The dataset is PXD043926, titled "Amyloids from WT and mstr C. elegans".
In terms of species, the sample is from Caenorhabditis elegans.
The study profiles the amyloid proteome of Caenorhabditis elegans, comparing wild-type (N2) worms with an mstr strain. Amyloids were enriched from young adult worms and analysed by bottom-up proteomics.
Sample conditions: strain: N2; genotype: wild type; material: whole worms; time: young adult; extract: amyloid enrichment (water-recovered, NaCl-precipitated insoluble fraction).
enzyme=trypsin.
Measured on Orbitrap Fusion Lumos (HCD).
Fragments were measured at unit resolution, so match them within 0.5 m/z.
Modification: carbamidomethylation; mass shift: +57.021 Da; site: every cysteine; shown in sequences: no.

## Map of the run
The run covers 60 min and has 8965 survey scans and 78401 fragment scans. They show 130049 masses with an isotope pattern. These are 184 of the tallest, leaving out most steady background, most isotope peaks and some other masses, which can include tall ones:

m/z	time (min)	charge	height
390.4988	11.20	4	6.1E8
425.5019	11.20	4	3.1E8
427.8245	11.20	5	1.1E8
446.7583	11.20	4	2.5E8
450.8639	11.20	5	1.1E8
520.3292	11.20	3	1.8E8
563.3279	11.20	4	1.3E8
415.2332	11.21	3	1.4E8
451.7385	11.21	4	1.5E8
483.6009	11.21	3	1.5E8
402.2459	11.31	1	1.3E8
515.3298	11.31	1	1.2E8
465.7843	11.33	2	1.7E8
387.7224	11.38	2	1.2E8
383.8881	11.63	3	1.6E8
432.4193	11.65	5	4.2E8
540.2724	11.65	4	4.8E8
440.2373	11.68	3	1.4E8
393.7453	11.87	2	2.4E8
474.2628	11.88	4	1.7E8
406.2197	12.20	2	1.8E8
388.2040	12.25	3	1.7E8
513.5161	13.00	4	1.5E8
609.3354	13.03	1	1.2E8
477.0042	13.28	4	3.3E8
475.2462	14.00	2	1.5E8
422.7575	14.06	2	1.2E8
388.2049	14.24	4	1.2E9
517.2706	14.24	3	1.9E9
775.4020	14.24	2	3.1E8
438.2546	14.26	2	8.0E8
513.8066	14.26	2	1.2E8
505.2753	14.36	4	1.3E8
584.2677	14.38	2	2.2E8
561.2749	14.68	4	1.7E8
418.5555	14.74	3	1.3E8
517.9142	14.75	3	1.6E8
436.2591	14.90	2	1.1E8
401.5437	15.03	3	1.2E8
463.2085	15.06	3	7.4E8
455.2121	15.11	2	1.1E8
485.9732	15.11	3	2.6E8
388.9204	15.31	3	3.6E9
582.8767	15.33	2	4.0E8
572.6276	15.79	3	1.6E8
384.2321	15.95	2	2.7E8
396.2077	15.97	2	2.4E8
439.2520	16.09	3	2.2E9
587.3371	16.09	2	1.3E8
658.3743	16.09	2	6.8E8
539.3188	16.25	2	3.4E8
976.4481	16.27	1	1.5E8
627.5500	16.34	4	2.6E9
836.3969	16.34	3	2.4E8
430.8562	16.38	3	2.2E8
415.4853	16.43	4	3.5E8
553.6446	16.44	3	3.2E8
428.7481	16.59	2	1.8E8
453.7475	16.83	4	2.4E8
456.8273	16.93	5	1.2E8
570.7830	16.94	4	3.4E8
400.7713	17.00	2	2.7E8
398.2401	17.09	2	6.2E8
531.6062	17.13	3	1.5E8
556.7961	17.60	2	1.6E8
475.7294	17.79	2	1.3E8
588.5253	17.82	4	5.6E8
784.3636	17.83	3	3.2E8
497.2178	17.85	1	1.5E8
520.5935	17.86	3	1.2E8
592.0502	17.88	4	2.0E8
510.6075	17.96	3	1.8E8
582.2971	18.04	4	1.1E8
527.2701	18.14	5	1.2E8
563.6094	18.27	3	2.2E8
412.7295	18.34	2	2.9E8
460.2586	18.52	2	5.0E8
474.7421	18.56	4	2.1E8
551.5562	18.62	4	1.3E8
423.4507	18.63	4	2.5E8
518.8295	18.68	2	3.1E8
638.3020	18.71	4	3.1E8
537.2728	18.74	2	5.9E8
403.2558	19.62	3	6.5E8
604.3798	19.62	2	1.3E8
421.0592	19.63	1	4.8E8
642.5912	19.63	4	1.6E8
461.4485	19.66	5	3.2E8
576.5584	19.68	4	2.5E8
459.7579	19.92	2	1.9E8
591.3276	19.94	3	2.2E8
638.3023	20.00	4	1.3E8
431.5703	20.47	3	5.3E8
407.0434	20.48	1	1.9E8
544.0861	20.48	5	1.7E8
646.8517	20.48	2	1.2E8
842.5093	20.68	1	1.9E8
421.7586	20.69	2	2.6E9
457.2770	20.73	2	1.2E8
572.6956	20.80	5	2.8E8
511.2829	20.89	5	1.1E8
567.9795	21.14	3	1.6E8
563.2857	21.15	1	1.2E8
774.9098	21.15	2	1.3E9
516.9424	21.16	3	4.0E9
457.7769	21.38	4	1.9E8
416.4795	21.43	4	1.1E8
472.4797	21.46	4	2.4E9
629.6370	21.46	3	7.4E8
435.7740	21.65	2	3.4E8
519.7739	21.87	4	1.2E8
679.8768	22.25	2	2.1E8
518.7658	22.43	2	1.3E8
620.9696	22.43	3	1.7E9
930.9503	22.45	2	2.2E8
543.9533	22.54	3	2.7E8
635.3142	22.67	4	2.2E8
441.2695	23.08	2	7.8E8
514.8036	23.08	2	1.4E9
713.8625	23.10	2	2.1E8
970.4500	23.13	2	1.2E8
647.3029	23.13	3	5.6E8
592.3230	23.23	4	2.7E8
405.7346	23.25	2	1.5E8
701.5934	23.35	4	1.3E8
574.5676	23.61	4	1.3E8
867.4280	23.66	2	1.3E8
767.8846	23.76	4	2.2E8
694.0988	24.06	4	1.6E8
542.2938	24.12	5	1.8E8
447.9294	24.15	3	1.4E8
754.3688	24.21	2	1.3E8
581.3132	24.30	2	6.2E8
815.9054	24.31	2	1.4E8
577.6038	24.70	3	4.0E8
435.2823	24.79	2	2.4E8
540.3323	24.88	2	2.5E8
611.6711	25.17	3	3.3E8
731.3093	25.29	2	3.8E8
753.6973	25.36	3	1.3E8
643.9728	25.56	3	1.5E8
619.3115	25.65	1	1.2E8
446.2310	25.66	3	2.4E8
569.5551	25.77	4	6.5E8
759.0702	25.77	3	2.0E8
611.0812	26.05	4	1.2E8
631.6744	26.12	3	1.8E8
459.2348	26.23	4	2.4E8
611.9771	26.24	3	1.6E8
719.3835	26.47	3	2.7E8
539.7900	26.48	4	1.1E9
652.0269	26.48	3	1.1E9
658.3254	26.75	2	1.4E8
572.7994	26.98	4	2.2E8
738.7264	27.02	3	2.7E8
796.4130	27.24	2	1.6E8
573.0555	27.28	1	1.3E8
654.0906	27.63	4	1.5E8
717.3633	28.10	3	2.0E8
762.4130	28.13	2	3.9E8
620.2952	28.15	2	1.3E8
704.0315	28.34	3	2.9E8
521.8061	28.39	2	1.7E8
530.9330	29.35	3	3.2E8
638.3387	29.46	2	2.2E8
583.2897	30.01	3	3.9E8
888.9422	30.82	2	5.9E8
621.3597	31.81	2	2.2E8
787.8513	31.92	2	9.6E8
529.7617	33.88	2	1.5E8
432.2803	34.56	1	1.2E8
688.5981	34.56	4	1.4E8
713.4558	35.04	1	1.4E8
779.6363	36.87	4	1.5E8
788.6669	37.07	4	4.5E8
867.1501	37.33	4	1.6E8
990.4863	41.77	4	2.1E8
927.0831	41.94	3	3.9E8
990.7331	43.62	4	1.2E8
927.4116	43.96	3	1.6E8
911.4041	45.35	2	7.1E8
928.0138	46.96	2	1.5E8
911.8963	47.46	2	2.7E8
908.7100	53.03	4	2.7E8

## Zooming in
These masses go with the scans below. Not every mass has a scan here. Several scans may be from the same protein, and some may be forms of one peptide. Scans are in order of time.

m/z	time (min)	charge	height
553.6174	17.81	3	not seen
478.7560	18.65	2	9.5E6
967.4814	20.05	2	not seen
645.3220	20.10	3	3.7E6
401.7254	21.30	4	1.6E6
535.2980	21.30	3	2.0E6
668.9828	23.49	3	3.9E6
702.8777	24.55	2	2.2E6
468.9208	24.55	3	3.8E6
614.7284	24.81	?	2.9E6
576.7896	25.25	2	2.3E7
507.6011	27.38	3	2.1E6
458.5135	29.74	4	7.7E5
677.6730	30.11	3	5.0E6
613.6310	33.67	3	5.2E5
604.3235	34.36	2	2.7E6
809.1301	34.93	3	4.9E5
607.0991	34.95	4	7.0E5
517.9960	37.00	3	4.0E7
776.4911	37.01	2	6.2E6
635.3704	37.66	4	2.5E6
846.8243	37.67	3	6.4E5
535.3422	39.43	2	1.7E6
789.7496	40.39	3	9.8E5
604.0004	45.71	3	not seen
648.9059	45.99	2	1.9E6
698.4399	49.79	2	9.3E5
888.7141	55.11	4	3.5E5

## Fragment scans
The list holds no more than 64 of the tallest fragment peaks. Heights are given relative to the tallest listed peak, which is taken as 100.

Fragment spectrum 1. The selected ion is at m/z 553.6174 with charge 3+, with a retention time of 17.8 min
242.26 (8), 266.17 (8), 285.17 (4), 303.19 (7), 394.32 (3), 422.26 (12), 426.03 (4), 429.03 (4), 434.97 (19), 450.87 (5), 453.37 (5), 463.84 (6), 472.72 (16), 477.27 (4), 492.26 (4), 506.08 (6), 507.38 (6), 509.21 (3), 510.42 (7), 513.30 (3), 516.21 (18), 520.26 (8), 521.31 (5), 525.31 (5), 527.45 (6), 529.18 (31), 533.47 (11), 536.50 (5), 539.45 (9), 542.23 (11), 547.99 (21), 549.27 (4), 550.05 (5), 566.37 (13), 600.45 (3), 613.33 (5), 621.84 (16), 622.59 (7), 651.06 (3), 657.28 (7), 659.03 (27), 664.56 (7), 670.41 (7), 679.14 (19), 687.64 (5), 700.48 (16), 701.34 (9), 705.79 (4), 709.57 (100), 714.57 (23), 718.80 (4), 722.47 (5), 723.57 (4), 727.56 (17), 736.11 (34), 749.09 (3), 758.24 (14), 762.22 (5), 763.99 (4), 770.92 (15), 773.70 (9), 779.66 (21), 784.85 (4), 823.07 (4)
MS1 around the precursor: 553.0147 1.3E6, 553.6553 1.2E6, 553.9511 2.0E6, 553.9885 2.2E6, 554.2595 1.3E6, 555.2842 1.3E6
Assignment: TSNNWLSRK(carb)PEQR
Conf.: 70%
Source protein: Alternative N-terminal open reading frame of ZYX-1 (azyx-1, A0A9J5HVW4), if the peptide is right
Marked peaks:
m/z 529.18: y(4)+
m/z 700.48: y(5)+
m/z 472.72: y(7)++
m/z 621.84: y(9)++
m/z 736.11: y(11)++
m/z 779.66: y(12)++
m/z 679.14: y(10)++ or b(11)++
m/z 547.99: prec-H2O+++
m/z 701.34: y(5)+ iso1

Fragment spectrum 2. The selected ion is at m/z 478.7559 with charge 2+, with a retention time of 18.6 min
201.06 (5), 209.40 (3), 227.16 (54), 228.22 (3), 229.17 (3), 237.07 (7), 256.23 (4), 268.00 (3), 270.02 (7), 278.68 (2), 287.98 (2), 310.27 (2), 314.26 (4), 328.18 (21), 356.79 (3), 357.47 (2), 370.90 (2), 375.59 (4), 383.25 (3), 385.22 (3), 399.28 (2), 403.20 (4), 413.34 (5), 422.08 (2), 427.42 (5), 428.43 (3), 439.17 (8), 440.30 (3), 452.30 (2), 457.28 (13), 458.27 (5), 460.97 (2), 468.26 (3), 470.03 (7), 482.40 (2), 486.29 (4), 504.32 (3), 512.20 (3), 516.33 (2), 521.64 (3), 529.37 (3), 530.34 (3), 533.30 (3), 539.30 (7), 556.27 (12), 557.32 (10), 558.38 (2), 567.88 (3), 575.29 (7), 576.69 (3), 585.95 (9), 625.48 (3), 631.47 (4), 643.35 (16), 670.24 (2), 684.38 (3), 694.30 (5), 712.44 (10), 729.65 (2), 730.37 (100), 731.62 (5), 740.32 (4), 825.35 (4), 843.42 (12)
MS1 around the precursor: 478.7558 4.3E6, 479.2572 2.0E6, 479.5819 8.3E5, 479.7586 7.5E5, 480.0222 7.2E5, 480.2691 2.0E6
Assignment: LLSSVETAH
Conf.: 99%
Source protein: Uncharacterized protein K12H4.5 (K12H4.5, P34526)
Marked peaks:
m/z 328.18: y(3)+
m/z 457.28: y(4)+
m/z 556.27: y(5)+
m/z 643.35: y(6)+
m/z 730.37: y(7)+
m/z 843.42: y(8)+
m/z 314.26: b(3)+
m/z 439.17: y(4)-H2O+
m/z 383.25: b(4)-H2O+
m/z 482.40: b(5)-H2O+
m/z 712.44: b(7)-H2O+
m/z 227.16: y(2)+ or b(2)+
m/z 440.30: y(4)-H2O+ iso1
m/z 458.27: y(4)+ iso1

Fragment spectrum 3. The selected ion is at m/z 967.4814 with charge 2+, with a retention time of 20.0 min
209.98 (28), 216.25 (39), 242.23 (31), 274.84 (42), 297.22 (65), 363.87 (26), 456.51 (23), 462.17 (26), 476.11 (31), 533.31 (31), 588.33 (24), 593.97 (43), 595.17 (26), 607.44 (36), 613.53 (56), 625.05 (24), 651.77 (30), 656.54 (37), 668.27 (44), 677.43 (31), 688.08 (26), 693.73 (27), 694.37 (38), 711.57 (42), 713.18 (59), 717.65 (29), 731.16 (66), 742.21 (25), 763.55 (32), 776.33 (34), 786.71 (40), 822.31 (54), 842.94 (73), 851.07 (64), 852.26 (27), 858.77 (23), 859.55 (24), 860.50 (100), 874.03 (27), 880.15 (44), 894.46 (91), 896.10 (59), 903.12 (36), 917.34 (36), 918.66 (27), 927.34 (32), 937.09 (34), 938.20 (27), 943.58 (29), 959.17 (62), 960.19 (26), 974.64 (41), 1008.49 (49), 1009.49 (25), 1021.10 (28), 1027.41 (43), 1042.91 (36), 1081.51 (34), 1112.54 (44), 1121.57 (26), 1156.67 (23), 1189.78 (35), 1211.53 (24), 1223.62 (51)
Assignment: SGAPAKTVTIADCGELKSE
Conf.: 99%
Source protein: Peptidyl-prolyl cis-trans isomerase 1 (cyn-1, P52009)
Marked peaks:
m/z 476.11: y(4)+
m/z 822.31: y(7)+
m/z 1008.49: y(9)+
m/z 1121.57: y(10)+
m/z 216.25: b(3)+
m/z 613.53: b(7)+
m/z 1112.54: b(12)+
m/z 588.33: y(5)-NH3+
m/z 694.37: b(8)-H2O+
m/z 1009.49: y(9)+ iso1

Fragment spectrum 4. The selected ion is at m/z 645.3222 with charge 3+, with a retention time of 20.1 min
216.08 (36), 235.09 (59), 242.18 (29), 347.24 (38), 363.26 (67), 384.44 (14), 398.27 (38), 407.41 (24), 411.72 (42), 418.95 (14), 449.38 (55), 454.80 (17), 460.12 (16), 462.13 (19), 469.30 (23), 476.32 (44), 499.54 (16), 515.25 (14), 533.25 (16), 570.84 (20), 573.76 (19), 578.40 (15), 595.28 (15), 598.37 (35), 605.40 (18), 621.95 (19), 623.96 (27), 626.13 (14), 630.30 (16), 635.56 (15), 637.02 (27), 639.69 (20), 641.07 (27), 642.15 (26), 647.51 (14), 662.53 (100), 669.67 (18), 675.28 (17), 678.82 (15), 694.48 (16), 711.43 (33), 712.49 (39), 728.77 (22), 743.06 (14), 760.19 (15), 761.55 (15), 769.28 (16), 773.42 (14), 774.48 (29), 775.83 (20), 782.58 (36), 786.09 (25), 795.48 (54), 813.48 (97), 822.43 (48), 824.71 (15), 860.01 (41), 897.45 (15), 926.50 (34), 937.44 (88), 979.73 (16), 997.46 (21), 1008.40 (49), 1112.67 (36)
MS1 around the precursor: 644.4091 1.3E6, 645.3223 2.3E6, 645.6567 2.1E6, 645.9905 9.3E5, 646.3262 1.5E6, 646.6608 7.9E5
The same neutral mass as scan 3, at another charge and at about the same time. The peaks in common include scan 3's b(3)+, b(12)+, y(4)+, y(7)+ and y(9)+.
Assignment: SGAPAKTVTIADCGELKSE
Conf.: 99%
Source protein: Peptidyl-prolyl cis-trans isomerase 1 (cyn-1, P52009)
Marked peaks:
m/z 235.09: y(2)+
m/z 363.26: y(3)+
m/z 476.32: y(4)+
m/z 605.40: y(5)+
m/z 662.53: y(6)+
m/z 822.43: y(7)+
m/z 411.72: y(7)++
m/z 937.44: y(8)+
m/z 469.30: y(8)++
m/z 1008.40: y(9)+
m/z 775.83: y(14)++
m/z 860.01: y(16)++
m/z 216.08: b(3)+
m/z 813.48: b(9)+
m/z 407.41: b(9)++
m/z 926.50: b(10)+
m/z 499.54: b(11)++
m/z 1112.67: b(12)+
m/z 637.02: b(13)++
m/z 595.28: b(7)-H2O+
m/z 694.48: b(8)-H2O+
m/z 398.27: b(9)-H2O++
m/z 454.80: b(10)-H2O++
m/z 639.69: prec-H2O+++

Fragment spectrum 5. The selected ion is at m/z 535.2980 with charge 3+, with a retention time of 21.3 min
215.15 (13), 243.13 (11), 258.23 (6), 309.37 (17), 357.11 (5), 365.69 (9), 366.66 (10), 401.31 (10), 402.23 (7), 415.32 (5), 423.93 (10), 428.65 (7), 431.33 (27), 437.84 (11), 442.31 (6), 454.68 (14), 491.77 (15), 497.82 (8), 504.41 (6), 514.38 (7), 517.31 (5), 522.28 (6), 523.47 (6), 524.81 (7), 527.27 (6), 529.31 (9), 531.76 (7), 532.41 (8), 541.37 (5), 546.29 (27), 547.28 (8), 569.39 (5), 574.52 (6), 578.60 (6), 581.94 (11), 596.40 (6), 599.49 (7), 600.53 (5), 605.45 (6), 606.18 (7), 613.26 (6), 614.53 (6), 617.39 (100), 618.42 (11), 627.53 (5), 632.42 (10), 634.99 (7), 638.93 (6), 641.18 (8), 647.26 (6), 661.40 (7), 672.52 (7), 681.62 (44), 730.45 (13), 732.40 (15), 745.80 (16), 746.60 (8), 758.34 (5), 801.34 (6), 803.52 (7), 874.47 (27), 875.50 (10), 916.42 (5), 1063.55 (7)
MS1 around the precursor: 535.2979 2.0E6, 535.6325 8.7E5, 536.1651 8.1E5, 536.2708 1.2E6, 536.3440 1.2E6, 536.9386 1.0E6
Assignment: IEKAVFDAIADGRAK
Conf.: 99%
Source protein: Probable isocitrate dehydrogenase [NAD] subunit alpha, mitochondrial (idha-1, Q93714)
Marked peaks:
m/z 431.33: y(4)+
m/z 546.29: y(5)+
m/z 617.39: y(6)+
m/z 309.37: y(6)++
m/z 730.45: y(7)+
m/z 365.69: y(7)++
m/z 401.31: y(8)++
m/z 916.42: y(9)+
m/z 1063.55: y(10)+
m/z 532.41: y(10)++
m/z 581.94: y(11)++
m/z 681.62: y(13)++
m/z 454.68: y(13)+++
m/z 745.80: y(14)++
m/z 497.82: y(14)+++
m/z 243.13: b(2)+
m/z 442.31: b(4)+
m/z 541.37: b(5)+
m/z 803.52: b(7)+
m/z 874.47: b(8)+
m/z 437.84: b(8)++
m/z 215.15: a(2)+
m/z 547.28: y(5)+ iso1
m/z 618.42: y(6)+ iso1
m/z 875.50: b(8)+ iso1

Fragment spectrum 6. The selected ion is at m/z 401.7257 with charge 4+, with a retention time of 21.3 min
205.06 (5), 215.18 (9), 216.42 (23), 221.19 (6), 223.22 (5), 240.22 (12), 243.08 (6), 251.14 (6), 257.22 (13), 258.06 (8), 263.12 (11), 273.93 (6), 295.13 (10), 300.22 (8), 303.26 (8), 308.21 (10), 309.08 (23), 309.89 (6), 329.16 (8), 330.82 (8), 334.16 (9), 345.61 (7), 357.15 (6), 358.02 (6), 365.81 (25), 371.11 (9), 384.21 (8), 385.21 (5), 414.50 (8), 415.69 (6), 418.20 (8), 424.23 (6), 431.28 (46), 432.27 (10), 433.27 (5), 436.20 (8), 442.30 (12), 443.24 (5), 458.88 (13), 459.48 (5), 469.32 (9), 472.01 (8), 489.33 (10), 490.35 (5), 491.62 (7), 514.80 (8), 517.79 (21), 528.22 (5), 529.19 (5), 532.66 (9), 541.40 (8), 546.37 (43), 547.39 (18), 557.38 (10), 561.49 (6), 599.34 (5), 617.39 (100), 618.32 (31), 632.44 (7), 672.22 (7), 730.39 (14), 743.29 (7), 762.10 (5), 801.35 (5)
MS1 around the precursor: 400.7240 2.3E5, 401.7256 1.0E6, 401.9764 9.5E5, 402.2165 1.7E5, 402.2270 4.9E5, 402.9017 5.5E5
Same neutral mass as scan 5, at another charge and at about the same time. The peaks in common include that scan's b(4)+, b(5)+, y(4)+, y(5)+, y(6)+, y(7)+, y(7)++ and y(10)++.
Assignment: IEKAVFDAIADGRAK
Conf.: 99%
Source protein: Probable isocitrate dehydrogenase [NAD] subunit alpha, mitochondrial (idha-1, Q93714)
Marked peaks:
m/z 431.28: y(4)+
m/z 546.37: y(5)+
m/z 617.39: y(6)+
m/z 730.39: y(7)+
m/z 365.81: y(7)++
m/z 458.88: y(9)++
m/z 532.66: y(10)++
m/z 243.08: b(2)+
m/z 371.11: b(3)+
m/z 442.30: b(4)+
m/z 541.40: b(5)+
m/z 599.34: y(6)-H2O+
m/z 424.23: b(4)-H2O+
m/z 215.18: a(2)+
m/z 432.27: y(4)+ iso1
m/z 443.24: b(4)+ iso1
m/z 547.39: y(5)+ iso1
m/z 618.32: y(6)+ iso1

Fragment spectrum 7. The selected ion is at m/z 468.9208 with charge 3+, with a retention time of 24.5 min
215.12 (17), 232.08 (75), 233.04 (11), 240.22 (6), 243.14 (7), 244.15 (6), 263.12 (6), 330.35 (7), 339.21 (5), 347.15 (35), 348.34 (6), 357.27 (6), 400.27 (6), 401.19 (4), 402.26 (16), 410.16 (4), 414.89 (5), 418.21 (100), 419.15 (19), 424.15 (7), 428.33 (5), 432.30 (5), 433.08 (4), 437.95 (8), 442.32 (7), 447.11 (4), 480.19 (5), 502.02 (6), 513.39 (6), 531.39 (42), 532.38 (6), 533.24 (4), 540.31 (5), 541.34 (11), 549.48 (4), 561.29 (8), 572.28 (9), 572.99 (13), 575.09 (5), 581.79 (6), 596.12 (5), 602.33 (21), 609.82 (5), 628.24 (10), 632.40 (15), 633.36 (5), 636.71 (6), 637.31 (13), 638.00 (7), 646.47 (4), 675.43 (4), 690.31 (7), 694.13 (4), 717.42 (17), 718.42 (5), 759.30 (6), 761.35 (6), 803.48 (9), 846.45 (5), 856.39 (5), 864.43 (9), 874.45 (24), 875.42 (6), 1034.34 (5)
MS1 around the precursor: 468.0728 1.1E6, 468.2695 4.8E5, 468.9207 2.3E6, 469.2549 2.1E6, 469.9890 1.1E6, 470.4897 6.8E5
Compared with scan 5, the neutral mass is about 199.13 Da lighter. Recurring here: that scan's b(2)+, b(4)+, b(5)+, b(7)+ and b(8)+. Shifted by that mass: that scan's y(4)+ to 232.08 (y(2)+ here), y(5)+ to 347.15 (y(3)+ here), y(6)+ to 418.21 (y(4)+ here), y(7)+ to 531.39 (y(5)+ here), y(9)+ to 717.42 (y(7)+ here).
Assignment: IEKAVFDAIADGR
Conf.: 99%
Source protein: Probable isocitrate dehydrogenase [NAD] subunit alpha, mitochondrial (idha-1, Q93714)
Marked peaks:
m/z 232.08: y(2)+
m/z 347.15: y(3)+
m/z 418.21: y(4)+
m/z 531.39: y(5)+
m/z 602.33: y(6)+
m/z 717.42: y(7)+
m/z 864.43: y(8)+
m/z 581.79: y(11)++
m/z 646.47: y(12)++
m/z 243.14: b(2)+
m/z 442.32: b(4)+
m/z 541.34: b(5)+
m/z 803.48: b(7)+
m/z 402.26: b(7)++
m/z 874.45: b(8)+
m/z 400.27: y(4)-H2O+
m/z 572.99: y(11)-H2O++
m/z 637.31: y(12)-H2O++
m/z 215.12: a(2)+ or y(2)-NH3+
m/z 419.15: y(4)+ iso1
m/z 532.38: y(5)+ iso1
m/z 718.42: y(7)+ iso1
m/z 875.42: b(8)+ iso1

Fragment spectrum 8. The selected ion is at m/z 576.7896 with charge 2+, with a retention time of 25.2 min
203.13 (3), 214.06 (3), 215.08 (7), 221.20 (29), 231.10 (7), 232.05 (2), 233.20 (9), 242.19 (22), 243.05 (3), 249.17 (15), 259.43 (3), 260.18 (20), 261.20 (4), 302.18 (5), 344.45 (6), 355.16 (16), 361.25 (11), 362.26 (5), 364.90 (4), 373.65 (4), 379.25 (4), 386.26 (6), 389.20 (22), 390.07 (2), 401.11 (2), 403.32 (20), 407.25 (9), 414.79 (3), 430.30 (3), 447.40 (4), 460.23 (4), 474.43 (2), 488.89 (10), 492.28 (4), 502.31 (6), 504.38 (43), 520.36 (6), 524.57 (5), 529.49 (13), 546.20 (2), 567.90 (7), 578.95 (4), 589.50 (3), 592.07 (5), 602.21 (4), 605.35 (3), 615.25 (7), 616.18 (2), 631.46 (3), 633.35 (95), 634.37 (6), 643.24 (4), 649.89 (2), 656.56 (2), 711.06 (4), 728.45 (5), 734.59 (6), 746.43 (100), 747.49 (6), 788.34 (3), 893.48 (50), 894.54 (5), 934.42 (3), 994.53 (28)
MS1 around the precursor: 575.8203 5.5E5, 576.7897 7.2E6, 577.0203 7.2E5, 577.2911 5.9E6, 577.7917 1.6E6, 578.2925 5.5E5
Assignment: SATFIETPMR
Conf.: 99%
Source protein: Alternative N-terminal open reading frame of ZYX-1 (azyx-1, A0A9J5HVW4)
Marked peaks:
m/z 403.32: y(3)+
m/z 504.38: y(4)+
m/z 633.35: y(5)+
m/z 746.43: y(6)+
m/z 893.48: y(7)+
m/z 994.53: y(8)+
m/z 260.18: b(3)+
m/z 407.25: b(4)+
m/z 520.36: b(5)+
m/z 386.26: y(3)-NH3+
m/z 615.25: y(5)-H2O+
m/z 728.45: y(6)-H2O+
m/z 488.89: y(8)-H2O++
m/z 242.19: b(3)-H2O+
m/z 389.20: b(4)-H2O+
m/z 502.31: b(5)-H2O+
m/z 379.25: a(4)+
m/z 390.07: b(4)-H2O+ iso1
m/z 616.18: y(5)-H2O+ iso1
m/z 634.37: y(5)+ iso1
m/z 747.49: y(6)+ iso1
m/z 894.54: y(7)+ iso1

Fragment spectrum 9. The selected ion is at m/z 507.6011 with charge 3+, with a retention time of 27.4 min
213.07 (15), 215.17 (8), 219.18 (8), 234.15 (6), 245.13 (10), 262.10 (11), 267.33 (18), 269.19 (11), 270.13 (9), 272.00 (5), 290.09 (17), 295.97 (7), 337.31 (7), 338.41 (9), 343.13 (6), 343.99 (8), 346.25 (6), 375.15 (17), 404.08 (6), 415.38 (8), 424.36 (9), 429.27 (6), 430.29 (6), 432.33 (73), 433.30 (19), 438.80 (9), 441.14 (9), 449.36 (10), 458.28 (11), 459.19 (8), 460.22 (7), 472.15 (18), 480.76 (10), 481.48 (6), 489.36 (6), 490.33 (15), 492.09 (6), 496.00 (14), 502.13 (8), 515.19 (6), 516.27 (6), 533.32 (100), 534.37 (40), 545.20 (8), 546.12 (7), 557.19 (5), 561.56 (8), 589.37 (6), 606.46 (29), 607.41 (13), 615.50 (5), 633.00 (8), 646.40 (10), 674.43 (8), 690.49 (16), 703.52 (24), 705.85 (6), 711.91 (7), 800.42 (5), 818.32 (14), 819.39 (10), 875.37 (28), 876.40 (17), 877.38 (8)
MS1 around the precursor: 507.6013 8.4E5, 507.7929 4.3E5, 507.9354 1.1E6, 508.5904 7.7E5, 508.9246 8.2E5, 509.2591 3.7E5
Assignment: CGKLFPDGLTGLSR
Conf.: 99%
Source protein: V-type proton ATPase subunit (vha-16, Q95YD5)
Marked peaks:
m/z 262.10: y(2)+
m/z 375.15: y(3)+
m/z 432.33: y(4)+
m/z 533.32: y(5)+
m/z 267.33: y(5)++
m/z 646.40: y(6)+
m/z 458.28: y(9)++
m/z 346.25: b(3)+
m/z 606.46: b(5)+
m/z 875.37: b(8)+
m/z 545.20: b(10)++
m/z 245.13: y(2)-NH3+
m/z 516.27: y(5)-NH3+
m/z 441.14: b(4)-H2O+
m/z 589.37: b(5)-NH3+
m/z 703.52: y(7)+ or b(6)+
m/z 818.32: b(7)+ or y(8)+
m/z 433.30: y(4)+ iso1
m/z 534.37: y(5)+ iso1
m/z 607.41: b(5)+ iso1
m/z 876.40: b(8)+ iso1

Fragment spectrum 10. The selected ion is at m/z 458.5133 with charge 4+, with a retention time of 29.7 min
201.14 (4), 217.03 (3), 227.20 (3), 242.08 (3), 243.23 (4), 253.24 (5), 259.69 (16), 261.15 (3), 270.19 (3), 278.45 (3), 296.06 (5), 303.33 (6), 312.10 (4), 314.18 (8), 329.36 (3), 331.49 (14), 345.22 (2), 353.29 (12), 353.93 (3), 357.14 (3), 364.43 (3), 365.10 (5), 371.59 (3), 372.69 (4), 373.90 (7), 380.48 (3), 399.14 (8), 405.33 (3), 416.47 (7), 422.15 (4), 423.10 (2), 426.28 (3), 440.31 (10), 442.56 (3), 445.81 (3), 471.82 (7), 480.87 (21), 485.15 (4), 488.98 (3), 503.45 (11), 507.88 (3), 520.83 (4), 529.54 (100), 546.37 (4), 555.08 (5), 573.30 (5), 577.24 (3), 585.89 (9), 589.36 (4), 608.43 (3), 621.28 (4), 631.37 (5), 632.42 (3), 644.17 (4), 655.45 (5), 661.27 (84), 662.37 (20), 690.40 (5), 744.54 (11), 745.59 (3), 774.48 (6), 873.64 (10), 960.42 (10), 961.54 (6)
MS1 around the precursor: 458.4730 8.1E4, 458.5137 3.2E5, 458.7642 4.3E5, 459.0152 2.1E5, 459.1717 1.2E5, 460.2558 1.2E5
Assignment: LREFDLPSELKSIGVK
Conf.: 99%
Source protein: Uterine Lumin Expressed/locailized (ule-5, Q9XWT3)
Marked peaks:
m/z 303.33: y(3)+
m/z 416.47: y(4)+
m/z 503.45: y(5)+
m/z 631.37: y(6)+
m/z 744.54: y(7)+
m/z 873.64: y(8)+
m/z 960.42: y(9)+
m/z 480.87: y(9)++
m/z 529.54: y(10)++
m/z 353.29: y(10)+++
m/z 585.89: y(11)++
m/z 270.19: b(2)+
m/z 546.37: b(4)+
m/z 661.27: b(5)+
m/z 331.49: b(5)++
m/z 774.48: b(6)+
m/z 662.37: b(5)+ iso1
m/z 745.59: y(7)+ iso1
m/z 961.54: y(9)+ iso1

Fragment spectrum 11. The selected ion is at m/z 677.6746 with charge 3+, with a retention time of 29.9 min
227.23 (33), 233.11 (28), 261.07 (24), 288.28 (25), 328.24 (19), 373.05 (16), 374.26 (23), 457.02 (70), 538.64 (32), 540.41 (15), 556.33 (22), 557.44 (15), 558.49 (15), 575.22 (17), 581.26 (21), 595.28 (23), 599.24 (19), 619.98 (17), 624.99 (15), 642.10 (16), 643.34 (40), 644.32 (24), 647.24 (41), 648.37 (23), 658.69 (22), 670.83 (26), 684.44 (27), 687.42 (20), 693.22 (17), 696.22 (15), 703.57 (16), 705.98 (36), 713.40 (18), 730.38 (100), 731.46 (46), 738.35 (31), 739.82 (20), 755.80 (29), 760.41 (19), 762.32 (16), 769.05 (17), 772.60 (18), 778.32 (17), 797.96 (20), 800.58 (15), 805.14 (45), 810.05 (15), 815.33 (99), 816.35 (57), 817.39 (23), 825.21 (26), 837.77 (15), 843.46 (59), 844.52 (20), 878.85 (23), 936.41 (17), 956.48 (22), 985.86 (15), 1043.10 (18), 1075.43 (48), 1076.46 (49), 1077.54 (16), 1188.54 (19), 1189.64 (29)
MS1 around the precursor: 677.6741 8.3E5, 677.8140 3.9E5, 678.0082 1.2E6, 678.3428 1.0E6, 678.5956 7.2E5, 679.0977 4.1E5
Compared with scan 2, the neutral mass is about 1074.50 Da heavier. The peaks in common include scan 2's y(3)+, y(5)+, y(6)+, y(7)+ and y(8)+.
Assignment: KPEEYPAPYLLSSVETAH
Conf.: 99%
Source protein: Uncharacterized protein K12H4.5 (K12H4.5, P34526)
Marked peaks:
m/z 227.23: y(2)+
m/z 328.24: y(3)+
m/z 556.33: y(5)+
m/z 643.34: y(6)+
m/z 730.38: y(7)+
m/z 843.46: y(8)+
m/z 956.48: y(9)+
m/z 693.22: y(13)++
m/z 647.24: b(5)+
m/z 815.33: b(7)+
m/z 1075.43: b(9)+
m/z 538.64: b(9)++
m/z 1188.54: b(10)+
m/z 595.28: b(10)++
m/z 738.35: b(13)++
m/z 457.02: y(4)+ or b(8)++
m/z 648.37: b(5)+ iso1
m/z 731.46: y(7)+ iso1
m/z 816.35: b(7)+ iso1
m/z 844.52: y(8)+ iso1

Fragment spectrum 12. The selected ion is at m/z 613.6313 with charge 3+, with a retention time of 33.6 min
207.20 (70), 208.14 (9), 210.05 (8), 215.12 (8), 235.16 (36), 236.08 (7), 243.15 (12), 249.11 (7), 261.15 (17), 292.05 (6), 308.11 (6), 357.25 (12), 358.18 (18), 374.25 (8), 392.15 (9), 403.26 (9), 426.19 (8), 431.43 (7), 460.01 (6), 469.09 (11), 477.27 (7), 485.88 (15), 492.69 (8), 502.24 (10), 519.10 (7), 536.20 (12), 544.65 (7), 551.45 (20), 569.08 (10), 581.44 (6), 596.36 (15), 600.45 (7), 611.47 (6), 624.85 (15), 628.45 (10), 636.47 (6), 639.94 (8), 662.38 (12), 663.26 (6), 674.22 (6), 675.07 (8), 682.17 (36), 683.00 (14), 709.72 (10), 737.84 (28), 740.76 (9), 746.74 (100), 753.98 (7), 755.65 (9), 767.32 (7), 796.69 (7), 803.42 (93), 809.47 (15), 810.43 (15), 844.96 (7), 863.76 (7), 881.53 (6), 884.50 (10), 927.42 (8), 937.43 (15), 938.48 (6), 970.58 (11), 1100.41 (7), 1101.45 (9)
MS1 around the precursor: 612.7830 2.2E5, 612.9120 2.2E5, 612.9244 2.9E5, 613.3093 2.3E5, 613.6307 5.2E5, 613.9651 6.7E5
Assignment: AYIEDFYKFCAGLGGK
Conf.: 99%
Source protein: V-type proton ATPase subunit (vha-16, Q95YD5)
Marked peaks:
m/z 261.15: y(3)+
m/z 374.25: y(4)+
m/z 431.43: y(5)+
m/z 502.24: y(6)+
m/z 662.38: y(7)+
m/z 809.47: y(8)+
m/z 937.43: y(9)+
m/z 682.17: y(12)++
m/z 746.74: y(13)++
m/z 235.16: b(2)+
m/z 477.27: b(4)+
m/z 243.15: y(3)-H2O+
m/z 357.25: y(4)-NH3+
m/z 207.20: a(2)+
m/z 884.50: y(15)++ or b(7)-H2O+
m/z 663.26: y(7)+ iso1
m/z 938.48: y(9)+ iso1

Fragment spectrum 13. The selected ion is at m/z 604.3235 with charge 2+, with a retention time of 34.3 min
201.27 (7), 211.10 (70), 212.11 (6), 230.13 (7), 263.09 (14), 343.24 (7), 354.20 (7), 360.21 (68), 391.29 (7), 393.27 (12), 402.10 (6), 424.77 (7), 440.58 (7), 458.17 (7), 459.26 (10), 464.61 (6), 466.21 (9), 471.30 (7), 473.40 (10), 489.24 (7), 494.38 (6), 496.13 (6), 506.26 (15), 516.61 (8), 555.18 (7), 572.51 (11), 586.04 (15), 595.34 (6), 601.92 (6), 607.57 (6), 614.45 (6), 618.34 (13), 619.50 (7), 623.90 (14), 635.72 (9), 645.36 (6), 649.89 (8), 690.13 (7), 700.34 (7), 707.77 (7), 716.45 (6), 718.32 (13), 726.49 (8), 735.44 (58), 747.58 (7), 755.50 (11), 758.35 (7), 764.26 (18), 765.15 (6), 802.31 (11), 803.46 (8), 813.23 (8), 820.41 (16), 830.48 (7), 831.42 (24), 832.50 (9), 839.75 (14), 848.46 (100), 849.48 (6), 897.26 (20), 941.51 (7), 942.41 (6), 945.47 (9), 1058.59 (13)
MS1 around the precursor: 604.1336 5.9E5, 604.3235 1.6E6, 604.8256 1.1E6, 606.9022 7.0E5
Assignment: TKIDNYIPIM
Conf.: 99%
Source protein: V-type proton ATPase subunit (vha-16, Q95YD5)
Marked peaks:
m/z 263.09: y(2)+
m/z 360.21: y(3)+
m/z 473.40: y(4)+
m/z 230.13: b(2)+
m/z 343.24: b(3)+
m/z 458.17: b(4)+
m/z 572.51: b(5)+
m/z 735.44: b(6)+
m/z 848.46: b(7)+
m/z 945.47: b(8)+
m/z 1058.59: b(9)+
m/z 555.18: b(5)-NH3+
m/z 718.32: b(6)-NH3+
m/z 830.48: b(7)-H2O+
m/z 831.42: b(7)-NH3+
m/z 595.34: prec-H2O++
m/z 832.50: b(7)-NH3+ iso1
m/z 849.48: b(7)+ iso1

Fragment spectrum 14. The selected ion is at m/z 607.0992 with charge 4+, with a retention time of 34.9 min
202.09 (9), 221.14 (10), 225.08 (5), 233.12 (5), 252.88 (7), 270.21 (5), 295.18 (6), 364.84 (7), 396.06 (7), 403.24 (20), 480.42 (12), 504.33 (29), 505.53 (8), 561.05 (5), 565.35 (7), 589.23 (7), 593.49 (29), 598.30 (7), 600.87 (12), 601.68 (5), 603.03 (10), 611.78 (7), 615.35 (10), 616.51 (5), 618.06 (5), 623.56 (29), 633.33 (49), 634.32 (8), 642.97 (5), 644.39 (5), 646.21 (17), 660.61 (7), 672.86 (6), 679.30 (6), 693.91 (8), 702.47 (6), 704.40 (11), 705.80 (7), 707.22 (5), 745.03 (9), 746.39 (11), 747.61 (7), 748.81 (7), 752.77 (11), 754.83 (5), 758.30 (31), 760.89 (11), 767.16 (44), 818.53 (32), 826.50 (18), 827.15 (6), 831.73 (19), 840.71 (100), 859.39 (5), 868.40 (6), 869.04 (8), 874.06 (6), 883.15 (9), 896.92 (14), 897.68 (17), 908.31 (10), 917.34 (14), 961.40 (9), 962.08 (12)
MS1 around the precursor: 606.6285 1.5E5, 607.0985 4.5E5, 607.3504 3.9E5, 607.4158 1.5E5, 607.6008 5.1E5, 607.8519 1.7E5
Compared with scan 8, the neutral mass is about 1272.80 Da heavier. The peaks in common include that scan's y(3)+, y(4)+, y(5)+ and y(6)+.
Assignment: LRPLIPTNLVRSATFIETPMR
Conf.: 99%
Source protein: Alternative N-terminal open reading frame of ZYX-1 (azyx-1, A0A9J5HVW4)
Marked peaks:
m/z 403.24: y(3)+
m/z 202.09: y(3)++
m/z 504.33: y(4)+
m/z 633.33: y(5)+
m/z 746.39: y(6)+
m/z 704.40: y(12)++
m/z 760.89: y(13)++
m/z 917.34: y(16)++
m/z 270.21: b(2)+
m/z 480.42: b(4)+
m/z 593.49: b(5)+
m/z 767.16: b(14)++
m/z 840.71: b(15)++
m/z 615.35: y(5)-H2O+
m/z 758.30: b(14)-H2O++
m/z 831.73: b(15)-H2O++
m/z 603.03: prec-H2O++++
m/z 616.51: y(5)-H2O+ iso1
m/z 634.32: y(5)+ iso1

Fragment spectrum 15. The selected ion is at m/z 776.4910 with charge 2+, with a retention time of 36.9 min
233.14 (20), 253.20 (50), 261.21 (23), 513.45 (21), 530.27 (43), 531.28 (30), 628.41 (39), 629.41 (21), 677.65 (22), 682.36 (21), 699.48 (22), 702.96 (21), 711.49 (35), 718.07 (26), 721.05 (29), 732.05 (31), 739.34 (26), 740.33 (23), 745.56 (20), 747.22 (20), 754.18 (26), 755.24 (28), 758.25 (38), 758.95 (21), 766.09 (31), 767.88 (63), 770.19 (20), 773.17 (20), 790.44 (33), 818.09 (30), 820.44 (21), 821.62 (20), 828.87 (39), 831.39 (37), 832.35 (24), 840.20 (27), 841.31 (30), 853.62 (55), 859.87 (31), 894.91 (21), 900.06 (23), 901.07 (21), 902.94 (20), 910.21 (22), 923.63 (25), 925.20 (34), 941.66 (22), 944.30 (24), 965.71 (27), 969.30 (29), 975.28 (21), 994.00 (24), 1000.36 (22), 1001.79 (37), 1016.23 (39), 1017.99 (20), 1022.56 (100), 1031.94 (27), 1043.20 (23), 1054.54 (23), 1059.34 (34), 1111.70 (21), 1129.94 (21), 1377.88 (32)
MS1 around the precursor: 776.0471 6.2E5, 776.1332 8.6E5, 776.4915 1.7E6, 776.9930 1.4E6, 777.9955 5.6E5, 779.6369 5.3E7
Assignment: FLLRPLIPTNLVR
Conf.: 99%
Source protein: Alternative N-terminal open reading frame of ZYX-1 (azyx-1, A0A9J5HVW4)
Marked peaks:
m/z 699.48: y(6)+
m/z 925.20: y(8)+
m/z 1022.56: y(9)+
m/z 702.96: y(12)++
m/z 261.21: b(2)+
m/z 530.27: b(4)+
m/z 853.62: b(7)+
m/z 1377.88: b(12)+
m/z 682.36: y(6)-NH3+
m/z 513.45: b(4)-NH3+
m/z 233.14: a(2)+

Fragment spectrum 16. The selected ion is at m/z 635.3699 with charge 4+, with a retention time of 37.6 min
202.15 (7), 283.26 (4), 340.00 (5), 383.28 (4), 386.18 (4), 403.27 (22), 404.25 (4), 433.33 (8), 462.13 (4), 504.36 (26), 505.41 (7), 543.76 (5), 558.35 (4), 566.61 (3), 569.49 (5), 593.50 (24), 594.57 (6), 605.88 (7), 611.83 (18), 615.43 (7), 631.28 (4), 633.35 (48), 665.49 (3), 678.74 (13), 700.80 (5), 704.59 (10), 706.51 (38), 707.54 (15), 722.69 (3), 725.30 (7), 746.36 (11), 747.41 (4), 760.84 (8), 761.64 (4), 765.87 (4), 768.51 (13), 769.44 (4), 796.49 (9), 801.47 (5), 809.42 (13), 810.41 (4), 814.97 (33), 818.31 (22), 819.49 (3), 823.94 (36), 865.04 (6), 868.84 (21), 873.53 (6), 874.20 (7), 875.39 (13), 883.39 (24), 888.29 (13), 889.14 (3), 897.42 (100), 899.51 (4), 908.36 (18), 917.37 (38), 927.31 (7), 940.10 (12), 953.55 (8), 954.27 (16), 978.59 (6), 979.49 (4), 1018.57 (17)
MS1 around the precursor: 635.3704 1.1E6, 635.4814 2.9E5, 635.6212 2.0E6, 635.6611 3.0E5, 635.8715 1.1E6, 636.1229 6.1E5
Relative to scan 14, this peptide measures about 113.08 Da heavier. Shared peaks include that scan's y(3)+, y(3)++, y(4)+, y(5)+, y(6)+, y(12)++ and y(16)++. Shifted by that mass, divided by the ion's charge: scan 14's b(2)+ to 383.28 (b(3)+ here), b(4)+ to 593.50 (b(5)+ here), b(5)+ to 706.51 (b(6)+ here), b(14)++ to 823.94 (b(15)++ here), b(15)++ to 897.42 (b(16)++ here).
Assignment: LLRPLIPTNLVRSATFIETPMR
Conf.: 99%
Source protein: Alternative N-terminal open reading frame of ZYX-1 (azyx-1, A0A9J5HVW4)
Marked peaks:
m/z 403.27: y(3)+
m/z 202.15: y(3)++
m/z 504.36: y(4)+
m/z 633.35: y(5)+
m/z 746.36: y(6)+
m/z 704.59: y(12)++
m/z 818.31: y(14)++
m/z 868.84: y(15)++
m/z 917.37: y(16)++
m/z 611.83: y(16)+++
m/z 383.28: b(3)+
m/z 593.50: b(5)+
m/z 706.51: b(6)+
m/z 823.94: b(15)++
m/z 897.42: b(16)++
m/z 953.55: b(17)++
m/z 386.18: y(3)-NH3+
m/z 888.29: b(16)-H2O++
m/z 1018.57: b(9)+ or b(18)++
m/z 404.25: y(3)+ iso1
m/z 505.41: y(4)+ iso1
m/z 594.57: b(5)+ iso1
m/z 707.54: b(6)+ iso1
m/z 747.41: y(6)+ iso1

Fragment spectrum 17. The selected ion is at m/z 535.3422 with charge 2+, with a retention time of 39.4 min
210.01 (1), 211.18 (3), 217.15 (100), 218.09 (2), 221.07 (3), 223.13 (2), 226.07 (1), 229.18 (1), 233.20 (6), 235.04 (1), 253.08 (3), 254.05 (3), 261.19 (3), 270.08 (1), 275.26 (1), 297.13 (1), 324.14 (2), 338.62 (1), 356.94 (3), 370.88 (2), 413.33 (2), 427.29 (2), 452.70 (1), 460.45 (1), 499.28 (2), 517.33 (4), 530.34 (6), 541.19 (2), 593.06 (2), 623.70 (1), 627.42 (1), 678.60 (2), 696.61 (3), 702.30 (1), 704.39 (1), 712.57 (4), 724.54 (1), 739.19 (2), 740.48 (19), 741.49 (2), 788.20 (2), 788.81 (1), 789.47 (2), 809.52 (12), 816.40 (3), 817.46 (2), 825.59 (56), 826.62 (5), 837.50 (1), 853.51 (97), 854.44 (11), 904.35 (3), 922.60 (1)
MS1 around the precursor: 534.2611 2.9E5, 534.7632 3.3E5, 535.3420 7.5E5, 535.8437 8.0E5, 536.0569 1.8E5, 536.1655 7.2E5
Compared with scan 15, the neutral mass is about 482.30 Da lighter. Shared peaks include that scan's b(2)+, b(4)+ and b(7)+. Moved by the same mass: that scan's y(6)+ to 217.15 (y(2)+ here).
Assignment: FLLRPLIPT
Conf.: 99%
Source protein: Alternative N-terminal open reading frame of ZYX-1 (azyx-1, A0A9J5HVW4)
Marked peaks:
m/z 217.15: y(2)+
m/z 809.52: y(7)+
m/z 261.19: b(2)+
m/z 530.34: b(4)+
m/z 740.48: b(6)+
m/z 853.51: b(7)+
m/z 233.20: a(2)+
m/z 712.57: a(6)+
m/z 825.59: a(7)+
m/z 741.49: b(6)+ iso1
m/z 854.44: b(7)+ iso1

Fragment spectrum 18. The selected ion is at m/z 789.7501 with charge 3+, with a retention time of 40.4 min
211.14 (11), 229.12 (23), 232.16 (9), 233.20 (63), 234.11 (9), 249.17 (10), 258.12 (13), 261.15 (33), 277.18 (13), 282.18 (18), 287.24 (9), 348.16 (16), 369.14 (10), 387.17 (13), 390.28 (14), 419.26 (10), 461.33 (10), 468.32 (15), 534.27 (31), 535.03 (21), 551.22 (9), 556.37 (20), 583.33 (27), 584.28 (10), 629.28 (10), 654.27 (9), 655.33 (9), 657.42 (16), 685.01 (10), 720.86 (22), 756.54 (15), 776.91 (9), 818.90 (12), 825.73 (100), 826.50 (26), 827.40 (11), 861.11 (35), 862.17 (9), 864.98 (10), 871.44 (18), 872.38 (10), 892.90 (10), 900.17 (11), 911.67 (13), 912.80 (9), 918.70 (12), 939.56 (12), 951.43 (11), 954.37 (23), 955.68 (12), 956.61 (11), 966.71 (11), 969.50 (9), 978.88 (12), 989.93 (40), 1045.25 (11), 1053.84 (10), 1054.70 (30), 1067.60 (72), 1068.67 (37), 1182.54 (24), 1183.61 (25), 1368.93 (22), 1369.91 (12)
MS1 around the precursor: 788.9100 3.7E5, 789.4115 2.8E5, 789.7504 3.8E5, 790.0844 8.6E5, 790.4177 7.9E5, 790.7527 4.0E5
Assignment: IFEAADAPIAWDPVDVTPVKGR
Conf.: 99%
Source protein: Probable isocitrate dehydrogenase [NAD] subunit alpha, mitochondrial (idha-1, Q93714)
Marked peaks:
m/z 232.16: y(2)+
m/z 556.37: y(5)+
m/z 657.42: y(6)+
m/z 756.54: y(7)+
m/z 871.44: y(8)+
m/z 1067.60: y(10)+
m/z 534.27: y(10)++
m/z 1182.54: y(11)+
m/z 685.01: y(12)++
m/z 720.86: y(13)++
m/z 776.91: y(14)++
m/z 825.73: y(15)++
m/z 861.11: y(16)++
m/z 918.70: y(17)++
m/z 989.93: y(19)++
m/z 261.15: b(2)+
m/z 390.28: b(3)+
m/z 461.33: b(4)+
m/z 629.28: b(6)-H2O+
m/z 233.20: a(2)+
m/z 872.38: y(8)+ iso1

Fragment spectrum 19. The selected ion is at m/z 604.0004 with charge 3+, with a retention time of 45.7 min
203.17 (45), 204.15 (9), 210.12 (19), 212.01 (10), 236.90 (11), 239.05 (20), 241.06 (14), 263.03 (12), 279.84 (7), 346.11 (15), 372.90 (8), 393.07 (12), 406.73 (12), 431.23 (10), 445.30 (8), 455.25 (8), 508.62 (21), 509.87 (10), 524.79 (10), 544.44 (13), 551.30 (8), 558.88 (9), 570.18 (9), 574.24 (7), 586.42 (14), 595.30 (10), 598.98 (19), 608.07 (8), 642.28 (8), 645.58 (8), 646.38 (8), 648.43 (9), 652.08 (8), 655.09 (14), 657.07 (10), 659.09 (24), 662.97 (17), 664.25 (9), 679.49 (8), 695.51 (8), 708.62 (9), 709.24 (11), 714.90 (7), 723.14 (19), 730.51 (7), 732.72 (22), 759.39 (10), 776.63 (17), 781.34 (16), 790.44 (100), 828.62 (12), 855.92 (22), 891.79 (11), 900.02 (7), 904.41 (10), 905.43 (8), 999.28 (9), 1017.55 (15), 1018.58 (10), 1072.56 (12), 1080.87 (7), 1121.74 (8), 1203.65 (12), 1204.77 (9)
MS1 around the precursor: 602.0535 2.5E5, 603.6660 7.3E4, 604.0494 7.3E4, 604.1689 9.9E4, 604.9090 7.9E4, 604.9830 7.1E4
Assignment: VMDFLSVIQKSAETLK via the M+1 peak
Conf.: 98%
Source protein: Sjogren's syndrome/scleroderma autoantigen 1 (Autoantigen p27) (CELE_Y39A1A.3, G5EEN7)
Marked peaks:
m/z 648.43: y(6)+
m/z 776.63: y(7)+
m/z 904.41: y(8)+
m/z 1017.55: y(9)+
m/z 558.88: y(10)++
m/z 1203.65: y(11)+
m/z 659.09: y(12)++
m/z 732.72: y(13)++
m/z 855.92: y(15)++
m/z 346.11: b(3)+
m/z 759.39: y(7)-NH3+
m/z 203.17: a(2)+
m/z 1018.58: y(9)+ iso1
m/z 1204.77: y(11)+ iso1

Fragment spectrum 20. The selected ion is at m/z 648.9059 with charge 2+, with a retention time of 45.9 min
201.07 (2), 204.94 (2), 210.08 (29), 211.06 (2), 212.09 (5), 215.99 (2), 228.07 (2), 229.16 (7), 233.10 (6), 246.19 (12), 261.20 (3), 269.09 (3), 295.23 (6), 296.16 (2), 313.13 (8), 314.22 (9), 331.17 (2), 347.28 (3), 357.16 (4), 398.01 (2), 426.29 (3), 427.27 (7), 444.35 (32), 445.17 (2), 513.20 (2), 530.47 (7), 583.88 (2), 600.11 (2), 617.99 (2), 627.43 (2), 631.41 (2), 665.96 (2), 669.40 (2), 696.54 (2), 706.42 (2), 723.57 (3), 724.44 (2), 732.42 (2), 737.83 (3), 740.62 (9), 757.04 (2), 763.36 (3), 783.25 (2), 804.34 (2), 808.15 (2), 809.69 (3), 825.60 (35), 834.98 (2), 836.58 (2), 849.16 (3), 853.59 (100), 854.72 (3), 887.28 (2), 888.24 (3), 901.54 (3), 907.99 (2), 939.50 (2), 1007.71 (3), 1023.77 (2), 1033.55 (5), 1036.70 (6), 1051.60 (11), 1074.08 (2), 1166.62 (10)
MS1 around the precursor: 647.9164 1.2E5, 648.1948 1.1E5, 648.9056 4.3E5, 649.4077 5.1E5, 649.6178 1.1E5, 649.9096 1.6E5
Compared with scan 17, the neutral mass is about 227.13 Da heavier. Recurring here: that scan's b(2)+, b(4)+, b(6)+ and b(7)+. Moved by the same mass: scan 17's y(2)+ to 444.35 (y(4)+ here), y(7)+ to 1036.70 (y(9)+ here).
Assignment: FLLRPLIPTNL
Conf.: 99%
Source protein: Alternative N-terminal open reading frame of ZYX-1 (azyx-1, A0A9J5HVW4)
Marked peaks:
m/z 246.19: y(2)+
m/z 347.28: y(3)+
m/z 444.35: y(4)+
m/z 1036.70: y(9)+
m/z 261.20: b(2)+
m/z 530.47: b(4)+
m/z 627.43: b(5)+
m/z 314.22: b(5)++
m/z 740.62: b(6)+
m/z 853.59: b(7)+
m/z 1051.60: b(9)+
m/z 229.16: y(2)-NH3+
m/z 426.29: y(4)-H2O+
m/z 427.27: y(4)-NH3+
m/z 723.57: b(6)-NH3+
m/z 825.60: a(7)+
m/z 1023.77: a(9)+
m/z 445.17: y(4)+ iso1
m/z 854.72: b(7)+ iso1

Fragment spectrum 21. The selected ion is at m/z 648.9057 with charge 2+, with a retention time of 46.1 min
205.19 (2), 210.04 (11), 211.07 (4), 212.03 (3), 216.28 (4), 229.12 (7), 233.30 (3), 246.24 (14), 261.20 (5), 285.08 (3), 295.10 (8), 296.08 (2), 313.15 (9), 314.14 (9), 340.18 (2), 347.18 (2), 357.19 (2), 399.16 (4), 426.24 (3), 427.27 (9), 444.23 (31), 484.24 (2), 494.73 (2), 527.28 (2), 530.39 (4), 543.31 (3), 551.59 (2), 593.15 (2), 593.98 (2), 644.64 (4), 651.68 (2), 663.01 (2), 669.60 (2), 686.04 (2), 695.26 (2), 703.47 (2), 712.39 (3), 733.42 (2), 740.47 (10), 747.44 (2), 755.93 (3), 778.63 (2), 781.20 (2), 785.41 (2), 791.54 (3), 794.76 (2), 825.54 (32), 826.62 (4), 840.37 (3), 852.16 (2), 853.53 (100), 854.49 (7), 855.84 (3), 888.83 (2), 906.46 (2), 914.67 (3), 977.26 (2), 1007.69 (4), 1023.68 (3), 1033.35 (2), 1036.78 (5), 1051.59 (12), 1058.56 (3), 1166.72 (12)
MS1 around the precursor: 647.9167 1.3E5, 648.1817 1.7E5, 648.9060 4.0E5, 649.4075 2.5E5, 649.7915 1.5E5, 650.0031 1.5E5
Same precursor as scan 20 and at about the same time. Shared peaks include scan 20's b(5)++, b(6)+, b(7)+, b(9)+, y(2)+, y(3)+, y(4)+ and y(9)+.
Assignment: FLLRPLIPTNL
Conf.: 99%
Source protein: Alternative N-terminal open reading frame of ZYX-1 (azyx-1, A0A9J5HVW4)
Marked peaks:
m/z 246.24: y(2)+
m/z 347.18: y(3)+
m/z 444.23: y(4)+
m/z 1036.78: y(9)+
m/z 261.20: b(2)+
m/z 530.39: b(4)+
m/z 314.14: b(5)++
m/z 740.47: b(6)+
m/z 853.53: b(7)+
m/z 1051.59: b(9)+
m/z 229.12: y(2)-NH3+
m/z 426.24: y(4)-H2O+
m/z 906.46: y(8)-NH3+
m/z 233.30: a(2)+
m/z 825.54: a(7)+
m/z 1023.68: a(9)+
m/z 427.27: y(4)-NH3+ or b(7)++
m/z 854.49: b(7)+ iso1

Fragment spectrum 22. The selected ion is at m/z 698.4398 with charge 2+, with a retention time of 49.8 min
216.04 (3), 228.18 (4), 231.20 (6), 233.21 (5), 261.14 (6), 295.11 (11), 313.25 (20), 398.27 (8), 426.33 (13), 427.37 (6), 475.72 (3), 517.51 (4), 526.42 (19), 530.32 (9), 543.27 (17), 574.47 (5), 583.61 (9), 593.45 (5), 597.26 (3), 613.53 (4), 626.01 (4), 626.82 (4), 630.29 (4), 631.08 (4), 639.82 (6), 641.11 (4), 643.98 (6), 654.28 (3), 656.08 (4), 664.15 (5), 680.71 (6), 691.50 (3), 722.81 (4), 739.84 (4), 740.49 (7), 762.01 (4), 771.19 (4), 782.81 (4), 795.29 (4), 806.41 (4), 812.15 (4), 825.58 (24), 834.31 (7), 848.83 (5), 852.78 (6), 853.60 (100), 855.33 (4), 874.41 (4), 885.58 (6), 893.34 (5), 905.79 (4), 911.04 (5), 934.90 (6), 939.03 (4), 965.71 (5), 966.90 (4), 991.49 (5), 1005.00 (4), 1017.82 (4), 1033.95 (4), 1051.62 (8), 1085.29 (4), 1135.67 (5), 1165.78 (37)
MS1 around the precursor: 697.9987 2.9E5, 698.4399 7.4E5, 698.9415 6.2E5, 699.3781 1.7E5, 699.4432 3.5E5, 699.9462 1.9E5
Compared with scan 20, the neutral mass is about 99.07 Da heavier. Recurring here: scan 20's b(2)+, b(4)+, b(6)+, b(7)+ and b(9)+. Moved by the same mass: that scan's y(4)+ to 543.27 (y(5)+ here), y(9)+ to 1135.67 (y(10)+ here).
Assignment: FLLRPLIPTNLV
Conf.: 99%
Source protein: Alternative N-terminal open reading frame of ZYX-1 (azyx-1, A0A9J5HVW4)
Marked peaks:
m/z 231.20: y(2)+
m/z 543.27: y(5)+
m/z 1135.67: y(10)+
m/z 261.14: b(2)+
m/z 530.32: b(4)+
m/z 740.49: b(6)+
m/z 853.60: b(7)+
m/z 1051.62: b(9)+
m/z 526.42: b(9)++
m/z 1165.78: b(10)+
m/z 583.61: b(10)++
m/z 233.21: a(2)+
m/z 825.58: a(7)+

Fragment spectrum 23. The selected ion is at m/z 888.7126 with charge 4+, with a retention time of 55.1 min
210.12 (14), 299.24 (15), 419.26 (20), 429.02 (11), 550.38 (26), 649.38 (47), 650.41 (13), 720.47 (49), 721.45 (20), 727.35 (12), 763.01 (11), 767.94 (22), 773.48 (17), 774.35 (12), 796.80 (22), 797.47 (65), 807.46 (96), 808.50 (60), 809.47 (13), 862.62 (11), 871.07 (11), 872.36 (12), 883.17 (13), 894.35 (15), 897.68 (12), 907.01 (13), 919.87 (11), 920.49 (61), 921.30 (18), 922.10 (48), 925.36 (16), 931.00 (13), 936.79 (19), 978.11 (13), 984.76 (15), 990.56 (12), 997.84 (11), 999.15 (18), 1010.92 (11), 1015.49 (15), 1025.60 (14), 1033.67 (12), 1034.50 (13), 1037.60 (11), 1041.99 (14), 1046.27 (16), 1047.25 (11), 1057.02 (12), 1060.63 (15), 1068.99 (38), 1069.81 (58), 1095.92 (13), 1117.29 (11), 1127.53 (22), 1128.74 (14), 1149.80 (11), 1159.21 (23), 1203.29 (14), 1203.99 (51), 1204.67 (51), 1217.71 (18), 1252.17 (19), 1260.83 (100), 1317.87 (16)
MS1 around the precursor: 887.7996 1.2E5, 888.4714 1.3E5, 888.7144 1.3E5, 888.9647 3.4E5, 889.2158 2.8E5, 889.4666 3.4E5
Assignment: GAAVFESVHGTAPDIAGQDKANPTALLLSAVMMLR
Conf.: 99%
Source protein: Probable isocitrate dehydrogenase [NAD] subunit alpha, mitochondrial (idha-1, Q93714)
Marked peaks:
m/z 419.26: y(3)+
m/z 210.12: y(3)++
m/z 550.38: y(4)+
m/z 649.38: y(5)+
m/z 720.47: y(6)+
m/z 807.46: y(7)+
m/z 920.49: y(8)+
m/z 1033.67: y(9)+
m/z 1217.71: y(11)+
m/z 299.24: b(4)+
m/z 1127.53: b(12)+
m/z 1068.99: b(22)++
m/z 1203.99: b(25)++
m/z 1159.21: b(24)-H2O++
m/z 650.41: y(5)+ iso1
m/z 721.45: y(6)+ iso1
m/z 808.50: y(7)+ iso1
m/z 921.30: y(8)+ iso1

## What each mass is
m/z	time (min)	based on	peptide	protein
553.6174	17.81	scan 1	TSNNWLSRK(carb)PEQR (uncertain)	azyx-1, if the peptide is right
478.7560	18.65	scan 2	LLSSVETAH	K12H4.5
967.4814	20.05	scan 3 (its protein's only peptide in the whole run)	SGAPAKTVTIADCGELKSE	cyn-1 (rests on one peptide)
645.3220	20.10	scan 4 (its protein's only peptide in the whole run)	SGAPAKTVTIADCGELKSE	cyn-1 (rests on one peptide)
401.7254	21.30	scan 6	IEKAVFDAIADGRAK	idha-1
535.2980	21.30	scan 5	IEKAVFDAIADGRAK	idha-1
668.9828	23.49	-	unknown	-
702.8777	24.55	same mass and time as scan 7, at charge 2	IEKAVFDAIADGR	idha-1
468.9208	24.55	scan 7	IEKAVFDAIADGR	idha-1
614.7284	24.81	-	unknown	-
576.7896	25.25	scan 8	SATFIETPMR	azyx-1
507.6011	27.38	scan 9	CGKLFPDGLTGLSR	vha-16
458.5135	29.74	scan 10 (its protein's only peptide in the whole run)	LREFDLPSELKSIGVK	ule-5 (rests on one peptide)
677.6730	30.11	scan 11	KPEEYPAPYLLSSVETAH	K12H4.5
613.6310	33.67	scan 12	AYIEDFYKFCAGLGGK	vha-16
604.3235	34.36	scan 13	TKIDNYIPIM	vha-16
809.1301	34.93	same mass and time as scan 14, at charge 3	LRPLIPTNLVRSATFIETPMR	azyx-1
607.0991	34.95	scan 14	LRPLIPTNLVRSATFIETPMR	azyx-1
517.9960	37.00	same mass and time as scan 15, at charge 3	FLLRPLIPTNLVR	azyx-1
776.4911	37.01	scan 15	FLLRPLIPTNLVR	azyx-1
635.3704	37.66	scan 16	LLRPLIPTNLVRSATFIETPMR	azyx-1
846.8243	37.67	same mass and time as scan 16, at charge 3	LLRPLIPTNLVRSATFIETPMR	azyx-1
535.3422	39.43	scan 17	FLLRPLIPT	azyx-1
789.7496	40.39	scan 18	IFEAADAPIAWDPVDVTPVKGR	idha-1
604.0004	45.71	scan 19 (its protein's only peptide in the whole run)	VMDFLSVIQKSAETLK via the M+1 peak	Sjogren's syndrome/scleroderma autoantigen 1 (Autoantigen p27) (G5EEN7) (rests on one peptide)
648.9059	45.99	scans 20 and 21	FLLRPLIPTNL	azyx-1
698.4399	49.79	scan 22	FLLRPLIPTNLV	azyx-1
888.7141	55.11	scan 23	GAAVFESVHGTAPDIAGQDKANPTALLLSAVMMLR	idha-1

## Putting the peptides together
- Scans 2 and 11: 2 peptides of Uncharacterized protein K12H4.5 (K12H4.5, P34526). These scans cover residues 80-97 of its 97 residues.
- Scans 5, 6, 7, 18 and 23: 4 peptides of Probable isocitrate dehydrogenase [NAD] subunit alpha, mitochondrial (idha-1, Q93714). These scans cover residues 46-67, 274-308 and 319-333 of its 358 residues.
- Scans 8, 14, 15, 16, 17, 20, 21 and 22: 7 peptides of Alternative N-terminal open reading frame of ZYX-1 (azyx-1, A0A9J5HVW4). These scans cover residues 144-166 of its 166 residues. Scan 1 may belong here too.
- Scans 9, 12 and 13: 3 peptides of V-type proton ATPase subunit (vha-16, Q95YD5). These scans cover residues 185-200, 241-254 and 339-348 of its 348 residues.